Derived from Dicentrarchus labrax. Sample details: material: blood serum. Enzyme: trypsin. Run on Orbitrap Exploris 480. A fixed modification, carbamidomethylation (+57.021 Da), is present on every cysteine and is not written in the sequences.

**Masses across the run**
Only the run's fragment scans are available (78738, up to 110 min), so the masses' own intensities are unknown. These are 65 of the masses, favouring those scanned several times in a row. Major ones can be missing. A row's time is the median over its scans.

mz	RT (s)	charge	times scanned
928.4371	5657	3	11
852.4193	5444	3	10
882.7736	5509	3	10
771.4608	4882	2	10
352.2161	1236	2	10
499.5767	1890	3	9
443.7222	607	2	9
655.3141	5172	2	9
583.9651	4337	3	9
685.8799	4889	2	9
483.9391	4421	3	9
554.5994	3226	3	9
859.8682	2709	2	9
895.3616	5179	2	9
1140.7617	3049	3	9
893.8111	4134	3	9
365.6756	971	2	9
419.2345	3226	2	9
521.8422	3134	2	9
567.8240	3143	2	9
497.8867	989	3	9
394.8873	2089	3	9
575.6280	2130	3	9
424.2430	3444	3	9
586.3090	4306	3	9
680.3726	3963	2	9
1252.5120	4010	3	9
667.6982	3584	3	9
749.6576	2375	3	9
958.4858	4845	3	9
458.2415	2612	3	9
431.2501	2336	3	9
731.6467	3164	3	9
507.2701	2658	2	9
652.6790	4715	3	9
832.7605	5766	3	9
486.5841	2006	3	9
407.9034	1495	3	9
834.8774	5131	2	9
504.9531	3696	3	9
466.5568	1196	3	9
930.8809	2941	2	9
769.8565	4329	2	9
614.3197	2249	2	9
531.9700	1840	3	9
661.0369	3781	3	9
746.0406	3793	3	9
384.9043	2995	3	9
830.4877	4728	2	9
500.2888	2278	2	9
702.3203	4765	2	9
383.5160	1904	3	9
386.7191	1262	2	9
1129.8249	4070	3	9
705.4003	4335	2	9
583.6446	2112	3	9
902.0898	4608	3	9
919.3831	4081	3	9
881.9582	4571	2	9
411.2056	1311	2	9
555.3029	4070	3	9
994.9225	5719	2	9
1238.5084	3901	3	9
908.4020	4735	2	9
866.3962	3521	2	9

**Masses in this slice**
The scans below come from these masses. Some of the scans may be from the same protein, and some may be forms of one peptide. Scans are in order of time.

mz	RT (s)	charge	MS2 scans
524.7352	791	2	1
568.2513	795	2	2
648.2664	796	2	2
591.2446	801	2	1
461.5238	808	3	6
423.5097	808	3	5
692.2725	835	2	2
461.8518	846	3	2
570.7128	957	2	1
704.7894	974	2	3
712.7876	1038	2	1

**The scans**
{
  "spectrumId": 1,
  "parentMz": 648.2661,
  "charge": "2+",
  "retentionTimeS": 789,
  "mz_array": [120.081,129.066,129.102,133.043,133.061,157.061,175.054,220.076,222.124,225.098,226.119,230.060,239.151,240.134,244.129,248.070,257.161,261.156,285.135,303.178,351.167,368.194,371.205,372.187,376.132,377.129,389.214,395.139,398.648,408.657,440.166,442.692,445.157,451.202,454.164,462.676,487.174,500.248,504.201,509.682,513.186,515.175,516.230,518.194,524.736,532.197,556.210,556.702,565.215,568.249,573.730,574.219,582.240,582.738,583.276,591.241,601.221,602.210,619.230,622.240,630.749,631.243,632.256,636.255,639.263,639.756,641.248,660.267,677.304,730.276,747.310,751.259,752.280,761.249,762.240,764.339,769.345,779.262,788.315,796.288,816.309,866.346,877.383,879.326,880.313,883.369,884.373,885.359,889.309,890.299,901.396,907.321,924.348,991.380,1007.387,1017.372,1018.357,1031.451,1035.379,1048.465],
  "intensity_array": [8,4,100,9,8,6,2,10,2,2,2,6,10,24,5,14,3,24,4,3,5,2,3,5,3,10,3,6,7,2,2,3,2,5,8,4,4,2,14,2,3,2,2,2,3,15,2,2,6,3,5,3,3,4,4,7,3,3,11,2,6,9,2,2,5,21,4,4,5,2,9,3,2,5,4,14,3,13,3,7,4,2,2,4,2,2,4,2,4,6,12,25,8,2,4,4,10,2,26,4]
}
Explained peaks:
b8	1035.379
b7	907.321
y2	261.156
prec-NH3++	639.756
b4	532.197
b2	248.070
a4	504.201
y6	764.339
b6	779.262
y7	901.396
b5	619.230
b3-H2O	377.129
b8-NH3	1018.357
a2	220.076
a1	133.043
y6-NH3	747.310
b7++	454.164
y1	133.061
Imm-F	120.081
b7-NH3	890.299
b3	395.139
b2-H2O	230.060
b6-H2O	761.249
y3-NH3	372.187
y7++	451.202
y2-NH3	244.129
prec-H2O++	639.263
y5	677.304
b9-NH3++	573.730
b8-H2O	1017.372
y8	1048.465
y7-NH3	884.373
int FH	285.135
b9++ iso1	582.738
b7-H2O	889.309
a8	1007.387
a7	879.326
y7-NH3++	442.692
b5-H2O	601.221
int HSCQ	513.186
y3	389.214
y9++	568.249
b9++	582.240
int SCQ	376.132
int QK	257.161
y8++	524.736
y3-H2O	371.205
b8++	518.194
b8-NH3++	509.682
y4-NH3	500.248
int HS	225.098
b7-H2O++	445.157
Rank 1: CSFHSCQQKN (99%)
Protein: Serotransferrin (A0A8C4EEN9)

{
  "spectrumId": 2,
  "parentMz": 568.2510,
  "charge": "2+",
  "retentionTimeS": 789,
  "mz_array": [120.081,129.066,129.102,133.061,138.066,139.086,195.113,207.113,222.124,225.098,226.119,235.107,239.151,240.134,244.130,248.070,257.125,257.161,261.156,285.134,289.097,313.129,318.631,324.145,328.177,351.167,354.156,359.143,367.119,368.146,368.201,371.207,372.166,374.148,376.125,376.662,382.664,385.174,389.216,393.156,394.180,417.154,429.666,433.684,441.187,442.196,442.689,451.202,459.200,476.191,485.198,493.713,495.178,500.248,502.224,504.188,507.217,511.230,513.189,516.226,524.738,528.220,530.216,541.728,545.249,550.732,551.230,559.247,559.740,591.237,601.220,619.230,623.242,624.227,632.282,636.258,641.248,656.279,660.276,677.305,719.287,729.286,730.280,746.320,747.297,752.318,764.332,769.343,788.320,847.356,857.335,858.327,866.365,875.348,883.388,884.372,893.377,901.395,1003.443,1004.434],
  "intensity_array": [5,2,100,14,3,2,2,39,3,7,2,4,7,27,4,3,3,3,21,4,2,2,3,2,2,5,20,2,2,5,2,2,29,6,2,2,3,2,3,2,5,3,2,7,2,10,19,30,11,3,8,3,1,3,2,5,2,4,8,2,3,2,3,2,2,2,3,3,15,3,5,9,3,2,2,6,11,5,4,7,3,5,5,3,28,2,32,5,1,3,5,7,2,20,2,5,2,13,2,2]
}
Relative to scan 1, the neutral mass is about 160.03 Da lighter. Shared peaks include scan 1's y1, y2, y3, y5, y6, y7, y7++ and y8++. Shifted by that mass, divided by the ion's charge: that scan's b3 to 235.107 (b2 here), b4 to 372.166 (b3 here), b5 to 459.200 (b4 here), b6 to 619.230 (b5 here), b7++ to 374.148 (b6++ here).
Explained peaks:
a2	207.113
y6	764.332
y7++	451.202
b3	372.166
y2	261.156
b7	875.348
b3-H2O	354.156
y7-NH3++	442.689
prec-NH3++	559.740
y1	133.061
y7	901.395
b4	459.200
y7-H2O++	442.196
b5	619.230
int HSCQ	513.189
b7-NH3	858.327
int HS	225.098
y5	677.305
b6++	374.148
int SCQQ	504.188
b5-H2O	601.220
y7-NH3	884.372
b7-H2O	857.335
Imm-F	120.081
b2	235.107
int FH	285.134
y2-NH3	244.130
y5-NH3	660.276
int QK	257.161
y3	389.216
a7	847.356
a5	591.237
y8++	524.738
int SC	248.070
int QQ	257.125
y4-NH3	500.248
y6-H2O	746.320
prec-H2O++	559.247
b8-NH3++	493.713
int CQQ	417.154
y3-H2O	371.207
b8++	502.224
int CQ	289.097
y8-NH3++	516.226
y7-H2O	883.388
b4-H2O	441.187
b8	1003.443
b7-NH3++	429.666
int CQQK	545.249
Rank 1: SFHSCQQKN (99%)
Protein: Serotransferrin (A0A8C4EEN9)

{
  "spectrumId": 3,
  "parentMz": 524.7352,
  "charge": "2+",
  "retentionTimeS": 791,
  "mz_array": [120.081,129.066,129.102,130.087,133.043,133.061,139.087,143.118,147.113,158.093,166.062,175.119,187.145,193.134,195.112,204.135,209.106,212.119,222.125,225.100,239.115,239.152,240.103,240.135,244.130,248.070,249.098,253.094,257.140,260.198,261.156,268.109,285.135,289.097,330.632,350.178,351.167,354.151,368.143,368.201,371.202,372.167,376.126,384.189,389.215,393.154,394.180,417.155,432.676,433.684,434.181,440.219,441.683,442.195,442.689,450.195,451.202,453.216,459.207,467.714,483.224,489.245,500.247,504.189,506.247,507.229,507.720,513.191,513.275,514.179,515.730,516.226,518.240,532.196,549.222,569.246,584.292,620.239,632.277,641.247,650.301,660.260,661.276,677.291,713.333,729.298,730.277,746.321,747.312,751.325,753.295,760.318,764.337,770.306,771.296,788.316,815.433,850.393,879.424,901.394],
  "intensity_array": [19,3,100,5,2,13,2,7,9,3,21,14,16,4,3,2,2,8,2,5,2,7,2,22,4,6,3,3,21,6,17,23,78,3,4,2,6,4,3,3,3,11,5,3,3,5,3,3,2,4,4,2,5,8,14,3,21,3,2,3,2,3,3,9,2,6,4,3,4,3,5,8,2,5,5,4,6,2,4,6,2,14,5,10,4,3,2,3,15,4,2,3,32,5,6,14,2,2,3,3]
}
Relative to scan 2, the neutral mass is about 87.03 Da lighter. Recurring here: that scan's y1, y2, y3, y6, y7 and y7++. Shifted by that mass, divided by the ion's charge: that scan's b3 to 285.135 (b2 here), b4 to 372.167 (b3 here), b5 to 532.196 (b4 here), b6++ to 330.632 (b5++ here), b7 to 788.316 (b6 here).
Explained peaks:
b2	285.135
y6	764.337
a2	257.140
y7++	451.202
Imm-F	120.081
y2	261.156
y6-NH3	747.312
b6	788.316
b5	660.260
y7-NH3++	442.689
y1	133.061
b3	372.167
int SCQQ	504.189
prec-NH3++	516.226
y7-H2O++	442.195
int SC	248.070
b6-NH3	771.296
b6-H2O	770.306
b4	532.196
prec-H2O++	515.730
int HS	225.100
int SCQ	376.126
y2-NH3	244.130
b5++	330.632
y3	389.215
y6-H2O	746.321
y7	901.394
y4-NH3	500.247
int HSCQ	513.191
y3-H2O	371.202
b7-NH3++	450.195
int CQQ	417.155
int CQ	289.097
a6	760.318
Imm-C(cam)	133.043
Rank 1: FHSCQQKN (99%)
Protein: Serotransferrin (A0A8C4EEN9)

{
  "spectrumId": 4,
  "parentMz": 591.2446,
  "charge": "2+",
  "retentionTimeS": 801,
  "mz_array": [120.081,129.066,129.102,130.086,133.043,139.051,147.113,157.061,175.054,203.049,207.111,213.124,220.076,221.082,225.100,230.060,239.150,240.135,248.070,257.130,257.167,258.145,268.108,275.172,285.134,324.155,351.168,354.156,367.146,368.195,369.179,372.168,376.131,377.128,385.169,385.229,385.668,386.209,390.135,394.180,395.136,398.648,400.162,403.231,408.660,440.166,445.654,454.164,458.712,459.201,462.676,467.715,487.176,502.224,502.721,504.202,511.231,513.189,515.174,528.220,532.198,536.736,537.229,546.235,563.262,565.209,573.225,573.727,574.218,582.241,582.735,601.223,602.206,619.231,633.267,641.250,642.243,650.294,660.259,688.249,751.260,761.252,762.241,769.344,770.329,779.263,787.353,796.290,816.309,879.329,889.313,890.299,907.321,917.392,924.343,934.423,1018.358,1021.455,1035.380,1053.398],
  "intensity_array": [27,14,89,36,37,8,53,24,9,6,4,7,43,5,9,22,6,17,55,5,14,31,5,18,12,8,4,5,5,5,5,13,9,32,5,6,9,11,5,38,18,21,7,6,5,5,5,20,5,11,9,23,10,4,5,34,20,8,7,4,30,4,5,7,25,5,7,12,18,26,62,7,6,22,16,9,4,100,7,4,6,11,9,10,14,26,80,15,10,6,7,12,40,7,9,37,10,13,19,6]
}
Against scan 1, the neutral mass is about 114.04 Da lighter. Shared peaks include scan 1's b2, b3, b4, b5, b6, b7, b7++ and b8. Moved by the same mass: scan 1's y2 to 147.113 (y1 here), y3 to 275.172 (y2 here), y5 to 563.262 (y4 here), y6 to 650.294 (y5 here), y7 to 787.353 (y6 here).
Explained peaks:
y5	650.294
y1-H2O	129.102
y6	787.353
prec-NH3++	582.735
b2	248.070
y1	147.113
a2	220.076
b7	907.321
y6++	394.180
y7	934.423
a1	133.043
y1-NH3	130.086
a4	504.202
b3-H2O	377.128
y2-NH3	258.145
b4	532.198
Imm-F	120.081
prec-H2O++	582.241
b6	779.263
y4	563.262
y7++	467.715
b2-H2O	230.060
b5	619.231
y8++	511.231
b7++	454.164
b8	1035.380
y2	275.172
b3	395.136
y5-NH3	633.267
y6-NH3	770.329
int SFH	372.168
y8	1021.455
int FH	285.134
b7-NH3	890.299
b6-H2O	761.252
y7-NH3++	459.201
y3-NH3	386.209
y6-H2O	769.344
b8-NH3	1018.358
int HS	225.100
y6-NH3++	385.668
int SCQ	376.131
int HSCQ	513.189
y4-NH3	546.235
y7-NH3	917.392
b7-H2O	889.313
b5-H2O	601.223
y3	403.231
a7	879.329
int SFH-H2O	354.156
y8-NH3++	502.721
b6++	390.135
a3	367.146
b7-NH3++	445.654
y7-H2O++	458.712
y8-H2O++	502.224
Rank 1: CSFHSCQQK (99%)
Protein: Serotransferrin (A0A8C4EEN9)

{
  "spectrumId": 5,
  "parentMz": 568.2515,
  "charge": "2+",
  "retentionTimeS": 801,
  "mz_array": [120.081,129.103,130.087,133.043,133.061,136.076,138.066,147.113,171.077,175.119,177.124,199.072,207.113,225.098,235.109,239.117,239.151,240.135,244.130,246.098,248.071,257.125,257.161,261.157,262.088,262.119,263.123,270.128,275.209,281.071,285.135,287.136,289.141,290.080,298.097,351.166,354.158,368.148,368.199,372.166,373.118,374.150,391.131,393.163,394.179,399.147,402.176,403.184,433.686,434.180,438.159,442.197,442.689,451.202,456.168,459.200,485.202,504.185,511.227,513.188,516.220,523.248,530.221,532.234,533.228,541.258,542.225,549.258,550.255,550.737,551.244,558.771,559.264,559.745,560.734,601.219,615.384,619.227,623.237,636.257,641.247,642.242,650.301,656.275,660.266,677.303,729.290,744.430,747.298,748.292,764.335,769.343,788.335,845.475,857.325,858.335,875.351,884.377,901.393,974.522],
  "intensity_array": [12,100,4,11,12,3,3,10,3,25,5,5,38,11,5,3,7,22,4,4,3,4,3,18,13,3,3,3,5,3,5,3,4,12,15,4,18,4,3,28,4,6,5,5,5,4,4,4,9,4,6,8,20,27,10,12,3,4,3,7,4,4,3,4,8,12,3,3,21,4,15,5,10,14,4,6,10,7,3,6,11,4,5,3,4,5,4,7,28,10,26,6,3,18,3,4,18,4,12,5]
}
The same precursor as scan 2 and at about the same time. The peaks in common include scan 2's b6++, b7, y1, y2, y5, y6, y7 and y7++.
Explained peaks:
a2	207.113
b3	372.166
b6	747.298
y7++	451.202
y6	764.335
y7-NH3++	442.689
y2	261.157
b7	875.351
b3-H2O	354.158
prec-NH3++	559.745
Imm-F	120.081
y1	133.061
b4	459.200
y7	901.393
Imm-C(cam)	133.043
y7-H2O++	442.197
int HSCQ	513.188
b5	619.227
b6++	374.150
b5-H2O	601.219
y5	677.303
b2	235.109
b6-H2O	729.290
b7-NH3	858.335
y2-NH3	244.130
int SCQQ	504.185
y8-NH3++	516.220
y5-NH3	660.266
y7-NH3	884.377
b7-H2O	857.325
Rank 1: SFHSCQQKN (99%)
Protein: Serotransferrin (A0A8C4EEN9)

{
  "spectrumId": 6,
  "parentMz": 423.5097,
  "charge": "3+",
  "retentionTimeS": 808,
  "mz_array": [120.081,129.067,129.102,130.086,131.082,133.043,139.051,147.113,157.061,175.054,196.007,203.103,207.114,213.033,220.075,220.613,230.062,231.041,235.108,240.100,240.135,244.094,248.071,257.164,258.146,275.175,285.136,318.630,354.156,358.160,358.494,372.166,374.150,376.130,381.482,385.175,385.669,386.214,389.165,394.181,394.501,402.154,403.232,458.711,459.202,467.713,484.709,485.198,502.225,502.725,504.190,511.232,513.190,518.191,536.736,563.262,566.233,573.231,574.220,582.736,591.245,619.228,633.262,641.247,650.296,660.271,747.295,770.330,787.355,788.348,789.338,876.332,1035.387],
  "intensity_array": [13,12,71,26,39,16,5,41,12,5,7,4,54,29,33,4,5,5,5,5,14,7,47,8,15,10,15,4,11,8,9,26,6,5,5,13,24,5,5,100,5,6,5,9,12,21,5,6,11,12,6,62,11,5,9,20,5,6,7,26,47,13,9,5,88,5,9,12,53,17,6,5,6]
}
Relative to scan 4, the neutral mass is about 87.03 Da heavier. Recurring here: that scan's y2, y3, y4, y5, y6, y6++, y7++ and y8++. Shifted by that mass: scan 4's b4 to 619.228 (b5 here).
Explained peaks:
y6++	394.181
y5	650.296
y1-H2O	129.102
y8++	511.232
int SF-CO	207.114
y6	787.355
y9++	591.245
b2	248.071
y1	147.113
a2	220.075
y1-NH3	130.086
int SFH	372.166
y9-NH3++	582.736
y6-NH3++	385.669
y7++	467.713
y4	563.262
Imm-C(cam)	133.043
int FH	285.136
y2-NH3	258.146
y6-H2O++	385.175
b5	619.228
Imm-F	120.081
y6-NH3	770.330
y7-NH3++	459.202
y8-H2O++ iso1	502.725
int SFH-H2O	354.156
int HSCQ	513.190
y8-H2O++	502.225
y2	275.175
y7-H2O++	458.711
y2-H2O	257.164
int SCQQ	504.190
y3	403.232
y9+++	394.501
b2-H2O	230.062
int SCQ	376.130
int SF	235.108
Rank 1: SCSFHSCQQK (99%)
Protein: Serotransferrin (A0A8C4EEN9)

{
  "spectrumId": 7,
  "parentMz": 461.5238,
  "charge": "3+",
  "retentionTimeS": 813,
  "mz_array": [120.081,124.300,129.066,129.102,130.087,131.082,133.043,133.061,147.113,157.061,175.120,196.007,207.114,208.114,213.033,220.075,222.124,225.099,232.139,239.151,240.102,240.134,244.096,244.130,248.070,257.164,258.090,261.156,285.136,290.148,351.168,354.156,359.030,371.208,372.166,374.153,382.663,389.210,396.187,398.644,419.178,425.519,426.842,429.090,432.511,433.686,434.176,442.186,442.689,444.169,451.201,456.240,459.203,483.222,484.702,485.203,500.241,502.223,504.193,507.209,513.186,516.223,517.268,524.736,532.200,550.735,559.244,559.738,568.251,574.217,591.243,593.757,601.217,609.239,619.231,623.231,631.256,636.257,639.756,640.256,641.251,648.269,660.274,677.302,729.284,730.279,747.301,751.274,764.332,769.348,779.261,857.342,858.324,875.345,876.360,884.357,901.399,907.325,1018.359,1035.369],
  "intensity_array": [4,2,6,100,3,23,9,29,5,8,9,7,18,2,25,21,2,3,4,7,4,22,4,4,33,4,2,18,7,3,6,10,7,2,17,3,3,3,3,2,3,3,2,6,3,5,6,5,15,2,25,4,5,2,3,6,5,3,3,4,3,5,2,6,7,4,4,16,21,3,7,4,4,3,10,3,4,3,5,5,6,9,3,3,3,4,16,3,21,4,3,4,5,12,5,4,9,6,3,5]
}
Relative to scan 1, this peptide measures about 87.03 Da heavier. The peaks in common include scan 1's y1, y2, y5, y6, y7, y7++, y8++ and y9++. Shifted by that mass: that scan's b4 to 619.231 (b5 here).
Explained peaks:
b2	248.070
y1	133.061
y7++	451.201
y2++	131.082
y9++	568.251
a2	220.075
y6	764.332
y2	261.156
int SFH	372.166
y9-NH3++	559.738
y7-NH3++	442.689
b5	619.231
int SFH-H2O	354.156
y7	901.399
Imm-C(cam)	133.043
y10++	648.269
int FH	285.136
int CSFH	532.200
y8++	524.736
y10-NH3++ iso1	640.256
y8-NH3++	516.223
y10-NH3++	639.756
int SFHS	459.203
y9-H2O++	559.244
y2-NH3	244.130
Imm-F	120.081
b5-H2O	601.217
y5	677.302
int HSCQ	513.186
y10+++	432.511
int HS	225.099
y5-NH3	660.274
Rank 1: SCSFHSCQQKN (99%)
Protein: Serotransferrin (A0A8C4EEN9)

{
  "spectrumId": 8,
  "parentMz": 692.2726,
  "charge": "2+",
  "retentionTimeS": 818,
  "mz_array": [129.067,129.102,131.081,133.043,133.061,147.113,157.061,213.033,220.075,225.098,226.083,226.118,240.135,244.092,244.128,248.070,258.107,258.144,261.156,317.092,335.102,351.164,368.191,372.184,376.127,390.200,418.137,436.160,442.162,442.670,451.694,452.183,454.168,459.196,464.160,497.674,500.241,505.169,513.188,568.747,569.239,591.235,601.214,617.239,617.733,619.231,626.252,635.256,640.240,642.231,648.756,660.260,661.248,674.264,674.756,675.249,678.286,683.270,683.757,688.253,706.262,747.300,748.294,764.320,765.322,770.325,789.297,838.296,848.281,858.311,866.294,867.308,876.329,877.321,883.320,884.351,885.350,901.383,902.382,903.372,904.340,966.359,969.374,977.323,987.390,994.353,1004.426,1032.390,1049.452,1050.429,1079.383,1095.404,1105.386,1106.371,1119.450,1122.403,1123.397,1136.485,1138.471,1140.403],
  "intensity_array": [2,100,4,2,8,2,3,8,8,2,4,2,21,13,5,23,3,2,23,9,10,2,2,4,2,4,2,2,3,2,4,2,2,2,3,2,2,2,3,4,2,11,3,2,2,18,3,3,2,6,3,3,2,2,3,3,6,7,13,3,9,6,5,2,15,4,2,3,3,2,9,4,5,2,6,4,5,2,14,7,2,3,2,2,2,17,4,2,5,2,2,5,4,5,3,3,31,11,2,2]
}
Against scan 7, this peptide measures about 0.98 Da heavier. Shared peaks include scan 7's b2, b5, y1 and y2. Shifted by that mass, divided by the ion's charge: that scan's y5 to 678.286, y6 to 765.322, y7 to 902.382, y7++ to 451.694, y9++ to 568.747.
Explained peaks:
b9	1123.397
b2	248.070
y2	261.156
b5	619.231
b8	994.353
y6	765.322
y7	902.382
prec-NH3++	683.757
a5	591.235
y9	1136.485
b3	335.102
b3-H2O	317.092
b7	866.294
b6	706.262
y1	133.061
a2	220.075
prec-H2O++	683.270
y5	678.286
b9-NH3	1106.371
a9	1095.404
y8	1049.452
y6-NH3	748.294
y7-NH3	885.350
y2-NH3	244.128
b9-H2O	1105.386
y3	390.200
y9++	568.747
y7++	451.694
b4-H2O	464.160
b7-H2O	848.281
int QQ[Deamidated]	258.107
y9-NH3	1119.450
b6-H2O	688.253
a8	966.359
y10++	648.756
a7	838.296
b10++	626.252
int HSCQ	513.188
b5-H2O	601.214
int SCQQ[Deamidated]	505.169
int Q[Deamidated]K	258.144
int CQQ[Deamidated]	418.137
int SCQ	376.127
b8-NH3	977.323
b10-NH3++	617.733
int HS	225.098
b10-H2O++	617.239
Imm-C(cam)	133.043
Rank 1: SCSFHSCQQ[Deamidated]KN (99%)
Protein: Serotransferrin (A0A8C4EEN9)

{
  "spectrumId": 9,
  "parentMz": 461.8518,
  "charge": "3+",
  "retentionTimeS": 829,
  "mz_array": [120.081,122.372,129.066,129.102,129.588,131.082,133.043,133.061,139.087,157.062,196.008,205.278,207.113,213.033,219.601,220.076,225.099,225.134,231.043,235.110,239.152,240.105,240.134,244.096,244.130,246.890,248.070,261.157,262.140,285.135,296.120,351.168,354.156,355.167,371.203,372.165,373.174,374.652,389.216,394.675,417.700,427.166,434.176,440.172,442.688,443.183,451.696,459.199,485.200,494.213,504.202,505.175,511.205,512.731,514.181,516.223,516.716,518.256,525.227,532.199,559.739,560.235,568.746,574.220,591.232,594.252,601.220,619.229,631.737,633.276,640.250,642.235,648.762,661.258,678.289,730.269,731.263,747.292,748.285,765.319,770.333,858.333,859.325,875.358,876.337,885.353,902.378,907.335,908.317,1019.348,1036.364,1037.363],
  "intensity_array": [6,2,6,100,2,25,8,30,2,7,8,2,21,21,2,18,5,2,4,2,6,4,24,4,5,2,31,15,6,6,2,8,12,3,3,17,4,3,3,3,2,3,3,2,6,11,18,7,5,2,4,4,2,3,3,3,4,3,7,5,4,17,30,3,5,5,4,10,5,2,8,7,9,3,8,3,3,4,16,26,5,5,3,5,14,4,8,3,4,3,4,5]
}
The same neutral mass as scan 8, at another charge and at about the same time. A modification may sit on another residue here, which would move the fragments between the two sites. Shared peaks include scan 8's y1, y2, y5, y6, y7, y7++, y9++ and y10++.
Explained peaks:
b2	248.070
y9++	568.746
y1	133.061
y6	765.319
y2++	131.082
int SF-CO	207.113
a2	220.076
y7++	451.696
int SFH	372.165
y9-NH3++	560.235
y6-NH3	748.285
y2	261.157
int SFH-H2O	354.156
y7-NH3++	443.183
b5	619.229
y10++	648.762
y7	902.378
y5	678.289
Imm-C(cam)	133.043
y10-NH3++	640.250
y8++	525.227
int SFHS	459.199
int FH	285.135
Imm-F	120.081
y7-H2O++	442.688
a5	591.232
y2-NH3	244.130
int HS	225.099
int CSFH	532.199
y9-H2O++	559.739
int SCQ[Deamidated]Q	505.175
y7-NH3	885.353
y8-NH3++	516.716
b5-H2O	601.220
y5-NH3	661.258
y6-NH3++	374.652
y8-H2O++	516.223
y3	389.216
y3-H2O	371.203
y4	518.256
int SF	235.110
Rank 1: SCSFHSCQ[Deamidated]QKN (85%); alternatively SCSFHSCQQ[Deamidated]KN (15%)
The fragments leave the site open.
Protein: Serotransferrin (A0A8C4EEN9)

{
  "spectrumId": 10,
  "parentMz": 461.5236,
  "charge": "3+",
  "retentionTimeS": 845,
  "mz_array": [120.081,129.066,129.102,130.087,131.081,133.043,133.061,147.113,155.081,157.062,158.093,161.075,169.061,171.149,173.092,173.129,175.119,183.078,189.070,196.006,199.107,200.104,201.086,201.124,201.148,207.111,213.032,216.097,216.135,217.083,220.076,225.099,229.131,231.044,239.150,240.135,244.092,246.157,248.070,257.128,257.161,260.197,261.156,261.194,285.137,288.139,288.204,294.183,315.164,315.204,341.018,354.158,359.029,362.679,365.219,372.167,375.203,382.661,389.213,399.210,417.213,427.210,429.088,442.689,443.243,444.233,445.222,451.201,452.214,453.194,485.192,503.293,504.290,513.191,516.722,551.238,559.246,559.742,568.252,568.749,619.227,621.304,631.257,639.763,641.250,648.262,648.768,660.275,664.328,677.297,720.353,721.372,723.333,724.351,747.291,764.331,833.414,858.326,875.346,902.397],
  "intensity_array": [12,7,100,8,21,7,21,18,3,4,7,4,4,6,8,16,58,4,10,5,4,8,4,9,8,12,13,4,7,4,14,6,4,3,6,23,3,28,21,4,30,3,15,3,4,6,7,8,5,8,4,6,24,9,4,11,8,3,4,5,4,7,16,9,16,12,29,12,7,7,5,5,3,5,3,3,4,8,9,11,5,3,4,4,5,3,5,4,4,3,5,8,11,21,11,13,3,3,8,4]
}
The same precursor as scan 7. The peaks in common include scan 7's y1, y2, y2++, y5, y6, y7++, y9++ and y10++.
Explained peaks:
y2++	131.081
y1	133.061
b2	248.070
y2	261.156
a2	220.076
y6	764.331
Imm-F	120.081
y7++	451.201
y9++ iso1	568.749
y7-NH3++	442.689
y9++	568.252
y9-NH3++	559.742
Imm-C(cam)	133.043
b5	619.227
y10++ iso1	648.768
y10-NH3++	639.763
y9-H2O++	559.246
y3	389.213
y5-NH3	660.275
y10++	648.262
y5	677.297
Rank 1: SCSFHSCQQKN (99%)
Protein: Serotransferrin (A0A8C4EEN9)

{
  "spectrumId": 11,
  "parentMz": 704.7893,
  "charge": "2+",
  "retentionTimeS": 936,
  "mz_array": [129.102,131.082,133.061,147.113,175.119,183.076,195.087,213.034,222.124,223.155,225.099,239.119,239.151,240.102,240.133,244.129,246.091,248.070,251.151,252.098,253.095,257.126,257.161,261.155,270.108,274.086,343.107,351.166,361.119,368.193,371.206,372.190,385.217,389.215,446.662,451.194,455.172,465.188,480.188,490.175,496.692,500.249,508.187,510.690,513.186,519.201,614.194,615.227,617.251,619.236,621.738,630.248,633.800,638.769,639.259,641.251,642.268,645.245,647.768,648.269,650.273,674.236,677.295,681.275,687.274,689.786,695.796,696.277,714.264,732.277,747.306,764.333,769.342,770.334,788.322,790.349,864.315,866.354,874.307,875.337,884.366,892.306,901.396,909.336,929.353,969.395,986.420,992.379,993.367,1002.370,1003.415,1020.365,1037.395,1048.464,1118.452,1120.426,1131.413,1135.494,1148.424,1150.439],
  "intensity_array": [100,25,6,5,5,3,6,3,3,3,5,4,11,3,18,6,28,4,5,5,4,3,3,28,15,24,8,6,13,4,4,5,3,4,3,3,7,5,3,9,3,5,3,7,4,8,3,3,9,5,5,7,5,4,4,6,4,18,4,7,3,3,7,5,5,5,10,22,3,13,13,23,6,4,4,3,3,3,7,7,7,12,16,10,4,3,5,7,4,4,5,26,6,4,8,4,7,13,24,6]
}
Against scan 7, this peptide measures about 26.01 Da heavier. Recurring here: that scan's y1, y2, y5, y6, y7, y7++ and y10++. Shifted by that mass: scan 7's b2 to 274.086, b5 to 645.245.
Explained peaks:
y2	261.155
a2	246.091
b8	1020.365
b9	1148.424
b2	274.086
y6	764.333
prec-NH3++	696.277
b5	645.245
y7	901.396
y9	1135.494
b3	361.119
b6	732.277
y6-NH3	747.306
b7	892.306
prec-H2O++	695.796
a5	617.251
b4-H2O	490.175
b3-H2O	343.107
y9-NH3	1118.452
b10-NH3++	630.248
y7-NH3	884.366
b8++	510.690
b7-H2O	874.307
b9-NH3	1131.413
y5	677.295
y10++	648.269
a8	992.379
y1	133.061
y2-NH3	244.129
int HS	225.099
y3-NH3	372.190
y4-NH3	500.249
y3	389.215
y10-H2O++	639.259
int CS	248.070
y8	1048.464
a9	1120.426
b10++	638.769
b8-H2O	1002.370
y3-H2O	371.206
int HSCQ	513.186
int QK	257.161
a4	480.188
b4	508.187
y7++	451.194
a7	864.315
b7++	446.662
b6-H2O	714.264
int QQK	385.217
int QQ	257.126
Rank 1: [Delta:H(2)C(2)]-SCSFHSCQQKN (90%)
Protein: Serotransferrin (A0A8C4EEN9)

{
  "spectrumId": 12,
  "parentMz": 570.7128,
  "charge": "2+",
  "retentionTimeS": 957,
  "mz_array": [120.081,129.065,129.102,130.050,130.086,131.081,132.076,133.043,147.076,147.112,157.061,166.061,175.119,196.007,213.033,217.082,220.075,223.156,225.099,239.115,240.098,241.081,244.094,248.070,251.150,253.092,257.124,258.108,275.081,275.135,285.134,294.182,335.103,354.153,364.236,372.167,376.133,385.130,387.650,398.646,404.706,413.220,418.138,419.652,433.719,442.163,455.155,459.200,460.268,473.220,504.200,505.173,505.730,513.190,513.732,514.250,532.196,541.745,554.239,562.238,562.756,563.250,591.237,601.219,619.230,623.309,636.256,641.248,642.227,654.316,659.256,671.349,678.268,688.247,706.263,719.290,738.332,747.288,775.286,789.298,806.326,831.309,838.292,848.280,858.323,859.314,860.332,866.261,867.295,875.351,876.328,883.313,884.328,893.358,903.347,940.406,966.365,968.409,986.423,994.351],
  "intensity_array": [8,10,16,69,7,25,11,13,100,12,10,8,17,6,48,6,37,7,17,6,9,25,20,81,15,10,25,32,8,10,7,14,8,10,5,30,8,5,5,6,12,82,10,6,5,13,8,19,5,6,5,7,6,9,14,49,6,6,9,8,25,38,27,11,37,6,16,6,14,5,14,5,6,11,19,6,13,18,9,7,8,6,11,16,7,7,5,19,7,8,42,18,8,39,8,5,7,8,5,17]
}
Relative to scan 6, the neutral mass is about 128.10 Da lighter. The peaks in common include scan 6's b2 and b5. Shifted by that mass: scan 6's y2 to 147.076 (y1 here), y3 to 275.135 (y2 here), y6 to 659.256 (y5 here).
Explained peaks:
y1	147.076
b2	248.070
y1-NH3	130.050
y7-NH3	876.328
y7	893.358
b5	619.230
a2	220.075
y2-NH3	258.108
int SFH	372.167
a5	591.237
y2-H2O	257.124
b6	706.263
int SFHS	459.200
b8	994.351
b7-H2O	848.280
y5-NH3	642.227
y5	659.256
Imm-C(cam)	133.043
b5-H2O	601.219
b6-H2O	688.247
y2	275.135
y3-NH3	418.138
y1-H2O	129.065
int HSCQ	513.190
y7-H2O	875.351
b3	335.103
Imm-F	120.081
y6	806.326
y4-NH3	505.173
y6-NH3	789.298
a6	678.268
int CSFH	532.196
y5-H2O	641.248
int HSC	385.130
Rank 1: SCSFHSCQQ (99%)
Protein: Serotransferrin (A0A8C4EEN9)

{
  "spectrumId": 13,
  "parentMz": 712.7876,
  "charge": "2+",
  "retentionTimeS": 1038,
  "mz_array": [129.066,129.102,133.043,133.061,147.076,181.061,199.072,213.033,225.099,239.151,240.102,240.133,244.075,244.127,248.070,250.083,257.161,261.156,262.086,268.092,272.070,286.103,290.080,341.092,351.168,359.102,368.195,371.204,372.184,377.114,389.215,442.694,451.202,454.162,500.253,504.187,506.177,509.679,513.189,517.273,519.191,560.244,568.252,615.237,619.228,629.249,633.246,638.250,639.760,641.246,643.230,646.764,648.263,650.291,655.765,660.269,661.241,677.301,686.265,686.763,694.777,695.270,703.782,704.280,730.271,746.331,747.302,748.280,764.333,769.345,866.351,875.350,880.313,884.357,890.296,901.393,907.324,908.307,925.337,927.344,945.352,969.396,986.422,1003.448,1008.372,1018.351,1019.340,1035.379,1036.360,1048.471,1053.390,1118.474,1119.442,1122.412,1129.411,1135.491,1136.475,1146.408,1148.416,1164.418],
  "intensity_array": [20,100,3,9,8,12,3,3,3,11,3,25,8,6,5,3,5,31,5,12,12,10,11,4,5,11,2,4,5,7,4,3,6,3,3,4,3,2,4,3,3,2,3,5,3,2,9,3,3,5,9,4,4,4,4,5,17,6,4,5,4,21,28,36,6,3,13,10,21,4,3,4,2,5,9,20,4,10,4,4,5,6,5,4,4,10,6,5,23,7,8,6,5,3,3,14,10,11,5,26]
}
Compared with scan 7, the neutral mass is about 42.01 Da heavier. The peaks in common include that scan's y1, y2, y5, y6, y7, y7++, y9++ and y10++. Moved by the same mass: that scan's b2 to 290.080, b5 to 661.241.
Explained peaks:
prec-NH3++	704.280
y2	261.156
prec-H2O++	703.782
b9	1164.418
b8	1036.360
y6	764.333
y7	901.393
b5	661.241
y9	1135.491
y6-NH3	747.302
b2-H2O	272.070
b9-H2O	1146.408
b3-H2O	359.102
b2	290.080
b8-H2O	1018.351
b7	908.307
b6	748.280
b7-H2O	890.296
y1	133.061
b5-H2O	643.230
a5	633.246
y8	1048.471
b3	377.114
y5	677.301
b6-H2O	730.271
y9-NH3	1118.474
y7++	451.202
y2-NH3	244.127
b8-NH3	1019.340
y7-NH3	884.357
a2	262.086
y3-NH3	372.184
y5-NH3	660.269
int QK	257.161
int CS	248.070
y3-H2O	371.204
int SCQQ	504.187
int HSCQ	513.189
y3	389.215
b10++	646.764
a8	1008.372
y10++	648.263
y9++	568.252
y7-NH3++	442.694
int HS	225.099
b4-H2O	506.177
b10-NH3++	638.250
y4-NH3	500.253
y4	517.273
y10-NH3++	639.760
Imm-C(cam)	133.043
y6-H2O	746.331
a7	880.313
b8-H2O++	509.679
Rank 1: [Acetyl]-SCSFHSCQQKN (90%)
Protein: Serotransferrin (A0A8C4EEN9)

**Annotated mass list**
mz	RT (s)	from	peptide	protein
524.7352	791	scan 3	FHSCQQKN	Serotransferrin (A0A8C4EEN9)
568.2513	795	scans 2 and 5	SFHSCQQKN	Serotransferrin (A0A8C4EEN9)
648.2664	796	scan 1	CSFHSCQQKN	Serotransferrin (A0A8C4EEN9)
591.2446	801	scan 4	CSFHSCQQK	Serotransferrin (A0A8C4EEN9)
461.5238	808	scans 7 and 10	SCSFHSCQQKN	Serotransferrin (A0A8C4EEN9)
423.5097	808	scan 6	SCSFHSCQQK	Serotransferrin (A0A8C4EEN9)
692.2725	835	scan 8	SCSFHSCQQ[Deamidated]KN	Serotransferrin (A0A8C4EEN9)
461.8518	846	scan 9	SCSFHSCQ[Deamidated]QKN (site uncertain)	Serotransferrin (A0A8C4EEN9)
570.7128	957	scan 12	SCSFHSCQQ	Serotransferrin (A0A8C4EEN9)
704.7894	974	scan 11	[Delta:H(2)C(2)]-SCSFHSCQQKN	Serotransferrin (A0A8C4EEN9)
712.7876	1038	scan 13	[Acetyl]-SCSFHSCQQKN	Serotransferrin (A0A8C4EEN9)

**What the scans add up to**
- Scans 1, 2, 3, 4, 5, 6, 7, 8, 9, 10, 11, 12 and 13: 7 peptides of Serotransferrin (A0A8C4EEN9). These scans cover residues 675-685 of its 685 residues.